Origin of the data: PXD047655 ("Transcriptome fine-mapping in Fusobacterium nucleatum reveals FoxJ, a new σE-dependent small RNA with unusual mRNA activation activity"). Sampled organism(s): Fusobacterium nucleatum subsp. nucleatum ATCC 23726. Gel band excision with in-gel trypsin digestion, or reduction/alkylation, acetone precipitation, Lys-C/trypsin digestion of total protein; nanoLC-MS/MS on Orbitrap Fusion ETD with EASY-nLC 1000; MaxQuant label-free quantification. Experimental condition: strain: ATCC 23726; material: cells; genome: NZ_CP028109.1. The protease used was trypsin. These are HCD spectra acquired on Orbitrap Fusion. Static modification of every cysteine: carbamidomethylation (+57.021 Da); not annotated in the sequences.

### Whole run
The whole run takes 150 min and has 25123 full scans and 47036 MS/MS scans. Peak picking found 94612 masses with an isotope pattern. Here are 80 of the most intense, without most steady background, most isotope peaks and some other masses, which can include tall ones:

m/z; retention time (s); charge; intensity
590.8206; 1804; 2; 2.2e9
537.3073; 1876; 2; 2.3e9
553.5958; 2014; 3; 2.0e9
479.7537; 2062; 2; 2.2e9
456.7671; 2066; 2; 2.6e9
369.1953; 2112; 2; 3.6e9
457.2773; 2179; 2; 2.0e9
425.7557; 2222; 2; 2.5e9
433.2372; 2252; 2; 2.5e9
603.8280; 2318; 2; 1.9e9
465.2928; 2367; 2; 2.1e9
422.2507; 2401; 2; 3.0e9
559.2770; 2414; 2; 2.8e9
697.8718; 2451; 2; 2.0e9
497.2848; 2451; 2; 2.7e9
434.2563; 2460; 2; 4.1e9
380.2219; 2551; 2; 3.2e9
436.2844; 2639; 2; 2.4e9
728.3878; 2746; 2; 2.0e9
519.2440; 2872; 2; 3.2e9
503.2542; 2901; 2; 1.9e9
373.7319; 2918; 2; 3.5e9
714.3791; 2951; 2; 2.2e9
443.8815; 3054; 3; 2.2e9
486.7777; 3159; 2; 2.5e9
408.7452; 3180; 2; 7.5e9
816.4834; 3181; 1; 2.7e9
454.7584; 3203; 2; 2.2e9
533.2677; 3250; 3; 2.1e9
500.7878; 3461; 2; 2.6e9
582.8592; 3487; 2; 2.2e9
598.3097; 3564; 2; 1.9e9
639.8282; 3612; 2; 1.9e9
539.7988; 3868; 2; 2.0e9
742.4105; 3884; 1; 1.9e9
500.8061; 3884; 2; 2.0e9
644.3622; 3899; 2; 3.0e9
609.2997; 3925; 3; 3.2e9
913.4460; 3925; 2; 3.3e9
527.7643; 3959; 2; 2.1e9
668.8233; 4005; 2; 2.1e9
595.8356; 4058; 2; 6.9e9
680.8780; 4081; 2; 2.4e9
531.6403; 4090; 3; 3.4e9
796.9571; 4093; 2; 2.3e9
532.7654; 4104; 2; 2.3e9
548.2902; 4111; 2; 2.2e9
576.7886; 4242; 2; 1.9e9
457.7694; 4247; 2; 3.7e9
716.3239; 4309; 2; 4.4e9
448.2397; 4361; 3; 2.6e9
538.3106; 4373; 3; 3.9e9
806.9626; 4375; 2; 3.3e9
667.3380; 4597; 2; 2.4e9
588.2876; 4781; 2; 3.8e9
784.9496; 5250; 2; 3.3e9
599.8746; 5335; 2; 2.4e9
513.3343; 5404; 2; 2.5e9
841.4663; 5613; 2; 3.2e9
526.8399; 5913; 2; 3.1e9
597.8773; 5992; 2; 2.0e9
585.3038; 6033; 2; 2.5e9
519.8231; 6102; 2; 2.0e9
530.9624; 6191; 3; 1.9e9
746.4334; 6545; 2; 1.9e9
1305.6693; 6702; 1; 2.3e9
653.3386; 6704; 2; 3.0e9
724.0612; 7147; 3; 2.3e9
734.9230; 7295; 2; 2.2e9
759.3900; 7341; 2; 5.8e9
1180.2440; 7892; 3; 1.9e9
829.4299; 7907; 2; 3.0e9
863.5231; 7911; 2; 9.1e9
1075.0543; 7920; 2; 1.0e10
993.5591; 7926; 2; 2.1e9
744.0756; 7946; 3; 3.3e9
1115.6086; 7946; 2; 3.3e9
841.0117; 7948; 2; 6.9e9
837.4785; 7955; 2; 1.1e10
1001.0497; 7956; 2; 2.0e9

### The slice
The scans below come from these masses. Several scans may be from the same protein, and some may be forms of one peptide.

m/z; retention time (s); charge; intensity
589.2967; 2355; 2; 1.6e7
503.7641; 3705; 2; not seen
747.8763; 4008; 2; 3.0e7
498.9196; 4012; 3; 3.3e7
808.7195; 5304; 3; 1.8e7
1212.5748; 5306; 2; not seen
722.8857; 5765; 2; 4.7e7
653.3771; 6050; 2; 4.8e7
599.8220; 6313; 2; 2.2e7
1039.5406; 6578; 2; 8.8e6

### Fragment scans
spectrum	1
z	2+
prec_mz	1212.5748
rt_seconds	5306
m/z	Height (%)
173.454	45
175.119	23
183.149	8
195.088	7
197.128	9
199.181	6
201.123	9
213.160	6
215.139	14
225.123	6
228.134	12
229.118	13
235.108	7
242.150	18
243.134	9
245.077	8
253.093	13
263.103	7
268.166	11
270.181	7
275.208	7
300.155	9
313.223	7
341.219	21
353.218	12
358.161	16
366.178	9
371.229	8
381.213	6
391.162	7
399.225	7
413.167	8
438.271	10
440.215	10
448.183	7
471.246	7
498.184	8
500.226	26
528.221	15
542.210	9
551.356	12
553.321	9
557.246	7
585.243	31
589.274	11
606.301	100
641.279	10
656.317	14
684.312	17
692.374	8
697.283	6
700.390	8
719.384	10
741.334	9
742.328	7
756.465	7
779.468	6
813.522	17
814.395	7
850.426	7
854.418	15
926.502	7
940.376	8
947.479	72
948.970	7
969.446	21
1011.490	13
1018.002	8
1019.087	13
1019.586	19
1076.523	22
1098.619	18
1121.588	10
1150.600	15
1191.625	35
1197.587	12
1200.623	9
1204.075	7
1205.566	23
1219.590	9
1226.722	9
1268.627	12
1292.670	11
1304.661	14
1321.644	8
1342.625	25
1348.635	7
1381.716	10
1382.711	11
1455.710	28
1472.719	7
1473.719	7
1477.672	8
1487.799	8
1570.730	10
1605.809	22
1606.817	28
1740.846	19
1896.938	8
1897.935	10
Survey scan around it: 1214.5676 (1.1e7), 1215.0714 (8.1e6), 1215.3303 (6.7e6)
Explained peaks:
ion	m/z
y1 +R	175.119
y5	606.301
y6 +I	719.384
y7 +M	850.426
y8 +P	947.479
y9 +E	1076.523
y10 +E	1205.566
y11 +H	1342.625
y12 +L	1455.710
y13 +D	1570.730
y15 +GL	1740.846
y17 +GV	1896.938
y17^2	948.970
b2 +DF	263.103
b4 +AG	391.162
b5 +H	528.221
b6 +G	585.243
b7 +V	684.312
b8 +G	741.334
b9 +L	854.418
b10 +D	969.446
b12 +LH	1219.590
b13 +E	1348.635
b14 +E	1477.672
y5-NH3	589.274
a2	235.108
a5	500.226
a6	557.246
a7	656.317
VGL internal	270.181
DLH internal	366.178
GLDL internal	399.225
y17+i	1897.935
Sequences that fit:
- DFAGHGVGLDLHEEPMIPNYGR (confidence 0.99)

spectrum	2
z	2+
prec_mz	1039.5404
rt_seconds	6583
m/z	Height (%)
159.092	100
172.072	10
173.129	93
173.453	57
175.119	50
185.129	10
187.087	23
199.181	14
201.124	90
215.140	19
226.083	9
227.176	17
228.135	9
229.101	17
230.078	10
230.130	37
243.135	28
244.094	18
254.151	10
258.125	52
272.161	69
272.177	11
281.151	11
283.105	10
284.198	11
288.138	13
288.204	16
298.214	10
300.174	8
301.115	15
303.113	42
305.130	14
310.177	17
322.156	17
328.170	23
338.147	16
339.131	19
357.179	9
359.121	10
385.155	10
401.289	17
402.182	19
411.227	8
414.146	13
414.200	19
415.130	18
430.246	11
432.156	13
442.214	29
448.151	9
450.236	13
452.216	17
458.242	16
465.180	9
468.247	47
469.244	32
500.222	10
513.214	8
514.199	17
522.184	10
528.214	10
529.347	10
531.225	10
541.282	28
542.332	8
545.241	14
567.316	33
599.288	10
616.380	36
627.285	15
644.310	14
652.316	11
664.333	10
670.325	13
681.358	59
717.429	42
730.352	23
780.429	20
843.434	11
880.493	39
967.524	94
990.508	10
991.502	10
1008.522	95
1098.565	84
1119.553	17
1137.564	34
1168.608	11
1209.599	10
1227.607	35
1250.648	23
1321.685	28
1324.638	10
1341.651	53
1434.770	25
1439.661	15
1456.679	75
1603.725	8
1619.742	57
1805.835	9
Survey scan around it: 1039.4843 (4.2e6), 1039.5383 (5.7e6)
Explained peaks:
ion	m/z
y2 +YK	310.177
y3 +T	411.227
y4 +G	468.247
y5 +V	567.316
y6 +N	681.358
y7 +V	780.429
y9 +PM	1008.522
y10 +E	1137.564
y11 +I	1250.648
y12 +A	1321.685
y13 +L	1434.770
b2 +IE	243.135
b3 +N	357.179
b4 +G	414.200
b5 +M	545.241
b6 +V	644.310
y4-H2O	450.236
y6-NH3	664.333
y9-H2O	990.508
y9-NH3	991.502
y10-H2O	1119.553
b5-NH3	528.214
b6-NH3	627.285
a2	215.140
ENG-H2O internal	283.105
VLA internal	284.198
GMV internal	288.138
LAI internal	298.214
ENG internal	301.115
NGM internal	303.113
PMV internal	328.170
NGMV internal	402.182
ENGM internal	432.156
PMVN internal	442.214
PMVNV internal	541.282
Sequences that fit:
- IENGMVLAIEPMVNVGTYK (confidence 0.99)

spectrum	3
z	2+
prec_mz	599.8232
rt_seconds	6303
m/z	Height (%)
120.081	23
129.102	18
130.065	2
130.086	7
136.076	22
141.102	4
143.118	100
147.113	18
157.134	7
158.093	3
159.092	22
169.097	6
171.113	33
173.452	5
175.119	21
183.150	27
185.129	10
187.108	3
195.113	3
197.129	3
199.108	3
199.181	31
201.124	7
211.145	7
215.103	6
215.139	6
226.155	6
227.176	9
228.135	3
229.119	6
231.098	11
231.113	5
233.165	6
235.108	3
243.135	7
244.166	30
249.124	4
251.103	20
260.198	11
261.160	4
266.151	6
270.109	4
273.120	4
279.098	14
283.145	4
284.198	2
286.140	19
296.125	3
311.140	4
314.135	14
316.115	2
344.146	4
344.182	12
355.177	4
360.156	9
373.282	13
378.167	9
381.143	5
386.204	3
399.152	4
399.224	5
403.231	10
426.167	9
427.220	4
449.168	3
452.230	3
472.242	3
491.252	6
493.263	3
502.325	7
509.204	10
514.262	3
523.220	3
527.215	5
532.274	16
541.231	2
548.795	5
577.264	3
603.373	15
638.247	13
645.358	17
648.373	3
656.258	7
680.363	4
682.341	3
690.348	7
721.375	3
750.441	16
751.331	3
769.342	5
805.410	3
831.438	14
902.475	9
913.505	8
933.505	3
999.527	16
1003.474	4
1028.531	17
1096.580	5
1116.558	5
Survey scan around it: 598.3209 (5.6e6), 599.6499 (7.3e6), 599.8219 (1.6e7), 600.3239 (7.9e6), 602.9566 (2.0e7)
Explained peaks:
ion	m/z
y1 +K	147.113
y2 +L	260.198
y3 +L	373.282
y4 +E	502.325
y5 +T	603.373
y6 +F	750.441
y7 +Y	913.505
y8 +D	1028.531
b2 +AV	171.113
b3 +D	286.140
y1-H2O	129.102
y1-NH3	130.086
a2	143.118
TEL internal	344.182
VDY internal	378.167
DYF internal	426.167
FTEL internal	491.252
DYFT internal	527.215
YFTE internal	541.231
Imm-F	120.081
Imm-Y	136.076
Sequences that fit:
- AVDYFTELLK (confidence 0.99)
Another precursor seems to contribute: LAVEDATPPAWLELDR/3 at m/z 599.31, with y1 175.119, b2 185.129, b3 284.198, y3 403.231, y4 532.274, y5 645.358, y6 831.438, y7 902.475, y8 999.527, y9 1096.580

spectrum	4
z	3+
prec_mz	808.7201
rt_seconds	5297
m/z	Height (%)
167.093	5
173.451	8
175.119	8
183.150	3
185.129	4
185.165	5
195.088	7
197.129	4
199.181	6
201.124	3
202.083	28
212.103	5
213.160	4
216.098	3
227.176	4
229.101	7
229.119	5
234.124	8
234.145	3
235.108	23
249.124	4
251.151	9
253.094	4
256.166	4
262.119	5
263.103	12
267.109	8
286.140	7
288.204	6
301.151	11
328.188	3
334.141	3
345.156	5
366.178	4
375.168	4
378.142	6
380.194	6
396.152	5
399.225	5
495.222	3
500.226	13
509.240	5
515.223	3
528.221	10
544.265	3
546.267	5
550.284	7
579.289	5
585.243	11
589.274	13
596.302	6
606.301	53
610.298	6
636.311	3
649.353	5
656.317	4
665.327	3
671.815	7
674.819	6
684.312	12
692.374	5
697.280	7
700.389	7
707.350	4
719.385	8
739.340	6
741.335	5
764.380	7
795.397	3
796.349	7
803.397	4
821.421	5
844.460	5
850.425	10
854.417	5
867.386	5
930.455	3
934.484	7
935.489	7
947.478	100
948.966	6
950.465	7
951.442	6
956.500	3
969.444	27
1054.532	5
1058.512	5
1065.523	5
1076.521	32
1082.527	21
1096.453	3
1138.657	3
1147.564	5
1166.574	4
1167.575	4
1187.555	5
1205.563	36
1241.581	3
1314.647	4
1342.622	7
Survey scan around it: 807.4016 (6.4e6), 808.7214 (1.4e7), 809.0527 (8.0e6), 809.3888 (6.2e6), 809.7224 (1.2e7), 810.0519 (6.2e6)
Same neutral mass as scan 1, in a different charge state and at about the same time. The peaks in common include scan 1's y5, y6, y7, y8, y9, y10, y11 and y17^2.
Explained peaks:
ion	m/z
y1 +R	175.119
y5	606.301
y6 +I	719.385
y7 +M	850.425
y8 +P	947.478
y9 +E	1076.521
y10 +E	1205.563
y11 +H	1342.622
y11^2	671.815
y17^2	948.966
b2 +DF	263.103
b3 +A	334.141
b5 +GH	528.221
b6 +G	585.243
b7 +V	684.312
b8 +G	741.335
b9 +L	854.417
b10 +D	969.444
b11 +L	1082.527
b12^2 +H	610.298
b13^2 +E	674.819
b14^2 +E	739.340
y5-NH3	589.274
y8-NH3	930.455
y9-H2O	1058.512
y10-H2O	1187.555
b10-H2O	951.442
a2	235.108
a5	500.226
a7	656.317
a11	1054.532
GH-CO internal	167.093
GH internal	195.088
LD-CO internal	201.124
PN internal	212.103
PM internal	229.101
LD internal	229.119
LH internal	251.151
HE internal	267.109
GLD internal	286.140
DLH internal	366.178
PNY internal	375.168
HEE-H2O internal	378.142
LHE internal	380.194
HEE internal	396.152
GLDL internal	399.225
DLHE internal	495.222
LHEE internal	509.240
Sequences that fit:
- DFAGHGVGLDLHEEPMIPNYGR (confidence 0.99)

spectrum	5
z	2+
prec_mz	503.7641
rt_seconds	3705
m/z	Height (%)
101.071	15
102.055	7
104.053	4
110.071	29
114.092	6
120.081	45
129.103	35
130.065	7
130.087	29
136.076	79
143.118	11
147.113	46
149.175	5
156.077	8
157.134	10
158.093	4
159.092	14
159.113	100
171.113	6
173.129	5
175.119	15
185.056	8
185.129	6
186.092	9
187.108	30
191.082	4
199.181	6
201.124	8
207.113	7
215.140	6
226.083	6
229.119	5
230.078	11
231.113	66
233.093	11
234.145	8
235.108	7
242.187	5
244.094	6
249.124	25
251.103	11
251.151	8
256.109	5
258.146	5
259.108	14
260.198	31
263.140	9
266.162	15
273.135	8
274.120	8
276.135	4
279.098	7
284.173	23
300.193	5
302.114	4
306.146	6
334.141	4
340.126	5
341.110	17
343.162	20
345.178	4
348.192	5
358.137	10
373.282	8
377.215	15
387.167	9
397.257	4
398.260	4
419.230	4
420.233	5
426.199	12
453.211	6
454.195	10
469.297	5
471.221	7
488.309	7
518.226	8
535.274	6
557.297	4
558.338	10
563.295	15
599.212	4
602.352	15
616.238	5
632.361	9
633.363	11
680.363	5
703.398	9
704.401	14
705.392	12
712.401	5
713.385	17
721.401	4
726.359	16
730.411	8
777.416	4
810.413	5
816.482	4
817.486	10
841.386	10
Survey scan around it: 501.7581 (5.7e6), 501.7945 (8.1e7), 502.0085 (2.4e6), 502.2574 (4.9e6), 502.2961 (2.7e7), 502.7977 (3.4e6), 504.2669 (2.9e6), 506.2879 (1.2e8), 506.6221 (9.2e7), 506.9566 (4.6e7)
Explained peaks:
ion	m/z
y1 +K	147.113
y2 +I	260.198
y3 +L	373.282
y4 +D	488.309
y5 +N	602.352
y6 +Q	730.411
y1-H2O	129.103
y1-NH3	130.087
y2-H2O	242.187
y6-H2O	712.401
y6-NH3	713.385
b2-H2O	259.108
b3-H2O	387.167
b5-H2O	616.238
a1	102.055
a2	249.124
NDL internal	343.162
QND internal	358.137
QNDL internal	471.221
Imm-Q	101.071
Imm-F	120.081
Sequences that fit:
- EFQNDLIK (confidence 0.98)

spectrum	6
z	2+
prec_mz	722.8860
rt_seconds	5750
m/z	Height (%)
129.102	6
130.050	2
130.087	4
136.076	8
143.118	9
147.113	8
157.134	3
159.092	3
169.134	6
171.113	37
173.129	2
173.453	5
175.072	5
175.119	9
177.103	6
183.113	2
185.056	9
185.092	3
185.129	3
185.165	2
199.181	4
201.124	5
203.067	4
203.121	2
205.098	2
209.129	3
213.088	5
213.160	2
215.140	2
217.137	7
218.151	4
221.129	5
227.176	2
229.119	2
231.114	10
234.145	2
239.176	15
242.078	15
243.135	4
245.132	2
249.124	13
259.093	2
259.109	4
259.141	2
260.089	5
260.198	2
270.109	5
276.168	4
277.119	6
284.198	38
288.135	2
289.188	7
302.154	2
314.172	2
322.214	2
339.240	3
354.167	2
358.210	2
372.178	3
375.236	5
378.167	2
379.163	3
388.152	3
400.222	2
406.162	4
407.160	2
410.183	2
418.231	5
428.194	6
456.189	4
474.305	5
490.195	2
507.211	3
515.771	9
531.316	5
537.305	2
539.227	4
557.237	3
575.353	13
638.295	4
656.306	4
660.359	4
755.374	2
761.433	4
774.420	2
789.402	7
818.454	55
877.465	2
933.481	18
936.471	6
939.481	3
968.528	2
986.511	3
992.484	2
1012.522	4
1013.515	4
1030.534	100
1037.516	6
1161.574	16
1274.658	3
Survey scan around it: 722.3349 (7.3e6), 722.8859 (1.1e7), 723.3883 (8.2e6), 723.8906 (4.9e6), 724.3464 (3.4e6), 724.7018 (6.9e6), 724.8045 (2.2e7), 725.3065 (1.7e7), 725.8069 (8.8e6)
Explained peaks:
ion	m/z
y1 +R	175.119
y2 +T	276.168
y3 +V	375.236
y4 +V	474.305
y5 +T	575.353
y6 +W	761.433
y7 +G	818.454
y8 +D	933.481
y9 +P	1030.534
y9^2	515.771
y10 +M	1161.574
y11 +I	1274.658
b2 +VA	171.113
b3 +I	284.198
y2-NH3	259.141
y3-NH3	358.210
y9-H2O	1012.522
y9-NH3	1013.515
a2	143.118
AI-CO internal	157.134
TV-CO internal	173.129
TV-H2O internal	183.113
PD-CO internal	185.092
AI internal	185.129
TV internal	201.124
PD internal	213.088
IM-CO internal	217.137
IM internal	245.132
PDG internal	270.109
WT internal	288.135
PDGW internal	456.189
PDGWT internal	557.237
PDGWTV internal	656.306
Imm-W	159.092
Sequences that fit:
- VAIMPDGWTVVTR (confidence 0.99)
Another precursor seems to contribute: DSGFTFEELEAAK/2 at m/z 722.34, with y1 147.113, b2 203.067, y2 218.151, b3 260.089, y3 289.188, b4 407.160, y4 418.231, y5 531.316, y6 660.359, y7 789.402, y8 936.471, y9 1037.516

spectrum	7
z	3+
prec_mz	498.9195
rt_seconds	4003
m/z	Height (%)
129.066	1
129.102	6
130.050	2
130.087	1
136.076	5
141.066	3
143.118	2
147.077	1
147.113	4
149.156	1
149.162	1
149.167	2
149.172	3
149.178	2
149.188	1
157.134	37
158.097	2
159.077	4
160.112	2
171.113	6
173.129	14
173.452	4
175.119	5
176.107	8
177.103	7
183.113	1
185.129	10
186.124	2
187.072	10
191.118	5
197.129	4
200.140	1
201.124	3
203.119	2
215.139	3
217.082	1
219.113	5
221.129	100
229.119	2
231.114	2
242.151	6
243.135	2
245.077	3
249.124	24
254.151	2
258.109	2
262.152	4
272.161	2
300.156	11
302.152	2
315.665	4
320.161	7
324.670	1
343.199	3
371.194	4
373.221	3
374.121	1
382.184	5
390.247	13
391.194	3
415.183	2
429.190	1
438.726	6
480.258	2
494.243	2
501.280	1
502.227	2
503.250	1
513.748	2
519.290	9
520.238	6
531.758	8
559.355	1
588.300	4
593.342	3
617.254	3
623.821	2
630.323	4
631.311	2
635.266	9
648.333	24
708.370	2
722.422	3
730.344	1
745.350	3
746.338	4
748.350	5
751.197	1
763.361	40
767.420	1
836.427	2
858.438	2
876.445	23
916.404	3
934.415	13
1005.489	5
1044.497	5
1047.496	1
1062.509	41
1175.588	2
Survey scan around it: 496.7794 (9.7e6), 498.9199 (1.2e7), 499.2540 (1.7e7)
Explained peaks:
ion	m/z
y1 +K	147.113
y3 +SR	390.247
y4 +E	519.290
y5 +E	648.333
y5^2	324.670
y6 +D	763.361
y6^2	382.184
y7 +I	876.445
y7^2	438.726
y8 +E	1005.489
y8^2	503.250
y9 +G	1062.509
y9^2	531.758
y10 +I	1175.588
y10^2	588.300
y11^2 +A	623.821
b2 +TF	249.124
b3 +A	320.161
y1-H2O	129.102
y1-NH3	130.087
y3-NH3	373.221
y4-H2O	501.280
y5-H2O	630.323
y5-NH3	631.311
y5-H2O^2	315.665
y6-H2O	745.350
y6-NH3	746.338
y7-H2O	858.438
y8-H2O^2	494.243
y9-H2O	1044.497
b2-H2O	231.114
b3-H2O	302.152
a2	221.129
IG-CO internal	143.118
AI-CO internal	157.134
GE-CO internal	159.077
IG internal	171.113
AI internal	185.129
GE internal	187.072
FA-CO internal	191.118
ID-CO internal	201.124
EI-CO internal	215.139
ES internal	217.082
FA internal	219.113
ID internal	229.119
AIG internal	242.151
EI internal	243.135
DE internal	245.077
IGE internal	300.156
AIGE internal	371.194
DEE internal	374.121
GEID internal	415.183
EESR internal	502.227
Sequences that fit:
- TFAIGEIDEESRK (confidence 0.99)

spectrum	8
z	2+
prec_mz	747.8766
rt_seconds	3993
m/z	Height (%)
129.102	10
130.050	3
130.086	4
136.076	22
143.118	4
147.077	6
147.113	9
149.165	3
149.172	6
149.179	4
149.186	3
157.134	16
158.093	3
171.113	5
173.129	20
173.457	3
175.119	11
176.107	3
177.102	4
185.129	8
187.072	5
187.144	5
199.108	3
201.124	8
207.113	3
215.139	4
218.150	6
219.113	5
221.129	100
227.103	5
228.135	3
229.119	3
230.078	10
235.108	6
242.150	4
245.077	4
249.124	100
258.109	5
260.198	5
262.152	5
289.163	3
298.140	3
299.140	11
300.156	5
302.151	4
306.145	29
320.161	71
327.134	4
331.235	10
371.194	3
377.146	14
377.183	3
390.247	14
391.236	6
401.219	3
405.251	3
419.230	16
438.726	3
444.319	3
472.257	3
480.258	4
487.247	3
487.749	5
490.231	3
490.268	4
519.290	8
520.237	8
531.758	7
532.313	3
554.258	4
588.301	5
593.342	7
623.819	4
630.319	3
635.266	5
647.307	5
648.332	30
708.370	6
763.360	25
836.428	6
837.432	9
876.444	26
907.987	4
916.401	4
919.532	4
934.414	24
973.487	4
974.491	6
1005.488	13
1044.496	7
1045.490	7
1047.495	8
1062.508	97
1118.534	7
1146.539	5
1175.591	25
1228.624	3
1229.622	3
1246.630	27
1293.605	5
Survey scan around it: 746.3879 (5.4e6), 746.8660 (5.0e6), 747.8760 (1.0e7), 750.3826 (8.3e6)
Same neutral mass as scan 7, at another charge and at about the same time. Recurring here: scan 7's y7, y7^2, y8, y9, y9^2, y10, y10^2 and y11^2.
Explained peaks:
ion	m/z
y1 +K	147.113
y3 +SR	390.247
y4 +E	519.290
y5 +E	648.332
y6 +D	763.360
y7 +I	876.444
y7^2	438.726
y8 +E	1005.488
y9 +G	1062.508
y9^2	531.758
y10 +I	1175.591
y10^2	588.301
y11 +A	1246.630
y11^2	623.819
b2 +TF	249.124
b3 +A	320.161
b5 +IG	490.268
y1-H2O	129.102
y1-NH3	130.086
y5-H2O	630.319
y9-H2O	1044.496
y9-NH3	1045.490
y11-H2O	1228.624
b3-H2O	302.151
b5-H2O	472.257
a2	221.129
IG-CO internal	143.118
AI-CO internal	157.134
IG internal	171.113
AI internal	185.129
GE internal	187.072
ID-CO internal	201.124
FA internal	219.113
ID internal	229.119
AIG internal	242.150
DE internal	245.077
IGE internal	300.156
AIGE internal	371.194
y11-H2O+i	1229.622
Sequences that fit:
- TFAIGEIDEESRK (confidence 0.99)

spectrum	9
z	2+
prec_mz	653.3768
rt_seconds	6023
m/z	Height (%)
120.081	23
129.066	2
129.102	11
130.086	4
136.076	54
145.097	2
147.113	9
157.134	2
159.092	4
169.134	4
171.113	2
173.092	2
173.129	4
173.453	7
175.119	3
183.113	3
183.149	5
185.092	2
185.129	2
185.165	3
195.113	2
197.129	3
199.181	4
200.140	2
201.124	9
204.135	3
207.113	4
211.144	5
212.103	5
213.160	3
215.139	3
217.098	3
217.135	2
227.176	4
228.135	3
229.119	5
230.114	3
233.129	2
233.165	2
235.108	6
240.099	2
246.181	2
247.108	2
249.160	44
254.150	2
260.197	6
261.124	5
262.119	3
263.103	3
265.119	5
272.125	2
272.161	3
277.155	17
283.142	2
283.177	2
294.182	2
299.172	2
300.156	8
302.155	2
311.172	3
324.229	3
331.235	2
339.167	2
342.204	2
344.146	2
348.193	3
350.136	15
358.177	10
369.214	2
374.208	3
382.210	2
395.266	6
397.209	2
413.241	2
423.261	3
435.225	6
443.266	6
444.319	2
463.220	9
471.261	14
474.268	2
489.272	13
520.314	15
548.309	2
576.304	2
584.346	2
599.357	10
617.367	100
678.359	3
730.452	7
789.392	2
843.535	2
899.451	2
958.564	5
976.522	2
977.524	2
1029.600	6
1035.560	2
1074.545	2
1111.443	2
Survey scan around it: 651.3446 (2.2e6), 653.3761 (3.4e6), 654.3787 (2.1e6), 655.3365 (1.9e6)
Explained peaks:
ion	m/z
y1 +K	147.113
y2 +L	260.197
y3 +Y	423.261
y4 +P	520.314
y5 +P	617.367
y6 +I	730.452
y7 +I	843.535
y8 +D	958.564
y9 +A	1029.600
b2 +IY	277.155
b3 +A	348.193
b4 +D	463.220
b5 +I	576.304
y1-H2O	129.102
y1-NH3	130.086
a2	249.160
a4	435.225
a5	548.309
IP-CO internal	183.149
PP internal	195.113
II-CO internal	199.181
DI-CO internal	201.124
YA-CO internal	207.113
IP internal	211.144
II internal	227.176
DI internal	229.119
PY-CO internal	233.129
YA internal	235.108
PY internal	261.124
ADI internal	300.156
IIP internal	324.229
DII internal	342.204
YAD internal	350.136
PPY internal	358.177
PYL internal	374.208
ADII internal	413.241
IPPY internal	471.261
Imm-Y	136.076
Sequences that fit:
- IYADIIPPYLK (confidence 0.99)

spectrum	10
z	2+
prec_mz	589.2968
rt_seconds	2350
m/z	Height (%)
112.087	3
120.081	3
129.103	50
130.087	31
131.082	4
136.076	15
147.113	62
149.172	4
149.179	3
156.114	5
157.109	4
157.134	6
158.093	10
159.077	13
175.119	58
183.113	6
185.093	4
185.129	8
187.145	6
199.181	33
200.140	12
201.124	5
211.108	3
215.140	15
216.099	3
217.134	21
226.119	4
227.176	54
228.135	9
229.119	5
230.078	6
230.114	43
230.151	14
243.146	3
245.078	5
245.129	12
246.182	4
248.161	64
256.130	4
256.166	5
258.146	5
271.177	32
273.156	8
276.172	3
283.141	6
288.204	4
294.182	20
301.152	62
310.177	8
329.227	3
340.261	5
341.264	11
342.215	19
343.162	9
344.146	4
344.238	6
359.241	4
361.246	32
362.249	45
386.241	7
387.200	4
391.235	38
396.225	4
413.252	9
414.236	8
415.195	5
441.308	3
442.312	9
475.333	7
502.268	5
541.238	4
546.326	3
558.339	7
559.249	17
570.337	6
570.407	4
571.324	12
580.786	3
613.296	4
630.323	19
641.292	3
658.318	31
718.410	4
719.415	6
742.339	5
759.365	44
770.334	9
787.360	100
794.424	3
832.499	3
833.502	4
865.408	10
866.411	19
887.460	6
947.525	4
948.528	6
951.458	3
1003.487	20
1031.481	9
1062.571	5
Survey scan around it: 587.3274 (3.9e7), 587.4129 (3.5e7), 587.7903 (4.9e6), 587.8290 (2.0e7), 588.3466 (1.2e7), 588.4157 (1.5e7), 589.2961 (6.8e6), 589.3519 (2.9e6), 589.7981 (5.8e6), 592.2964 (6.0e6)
Explained peaks:
ion	m/z
y1 +K	147.113
y2 +F	294.182
y3 +P	391.235
y5^2 +VE	310.177
b3 +REE	415.195
b5 +GS	559.249
b6 +V	658.318
b7 +E	787.360
b9 +PF	1031.481
y1-H2O	129.103
y1-NH3	130.087
y2-H2O	276.172
y4-H2O	502.268
b5-H2O	541.238
b6-NH3	641.292
b7-NH3	770.334
b8-H2O	866.411
a3	387.200
a6	630.323
a7	759.365
a9	1003.487
prec-NH3^2	580.786
Imm-R-NH3	112.087
Imm-F	120.081
Sequences that fit:
- REEGSVEPFK (confidence 0.99)

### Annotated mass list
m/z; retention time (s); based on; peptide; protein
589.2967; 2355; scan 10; REEGSVEPFK; DUF5105 domain-containing protein (Q8RFK5)
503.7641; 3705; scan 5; EFQNDLIK; DUF5105 domain-containing protein (Q8RFK5)
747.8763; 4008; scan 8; TFAIGEIDEESRK; map
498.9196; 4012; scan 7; TFAIGEIDEESRK; map
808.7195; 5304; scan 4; DFAGHGVGLDLHEEPMIPNYGR; map
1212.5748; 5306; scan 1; DFAGHGVGLDLHEEPMIPNYGR; map
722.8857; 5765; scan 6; VAIMPDGWTVVTR; map
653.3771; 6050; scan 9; IYADIIPPYLK; map
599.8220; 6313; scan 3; AVDYFTELLK; DUF5105 domain-containing protein (Q8RFK5)
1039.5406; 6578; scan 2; IENGMVLAIEPMVNVGTYK; map

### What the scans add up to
- Scans 1, 2, 4, 6, 7, 8 and 9: 5 peptides of Methionine aminopeptidase (map, D5RBQ2). These scans cover residues 23-33, 114-126, 169-190 and 197-228 of its 254 residues.
- Scans 3, 5 and 10: 3 peptides of DUF5105 domain-containing protein (FN0690, Q8RFK5). These scans cover residues 20-37 and 99-108 of its 154 residues.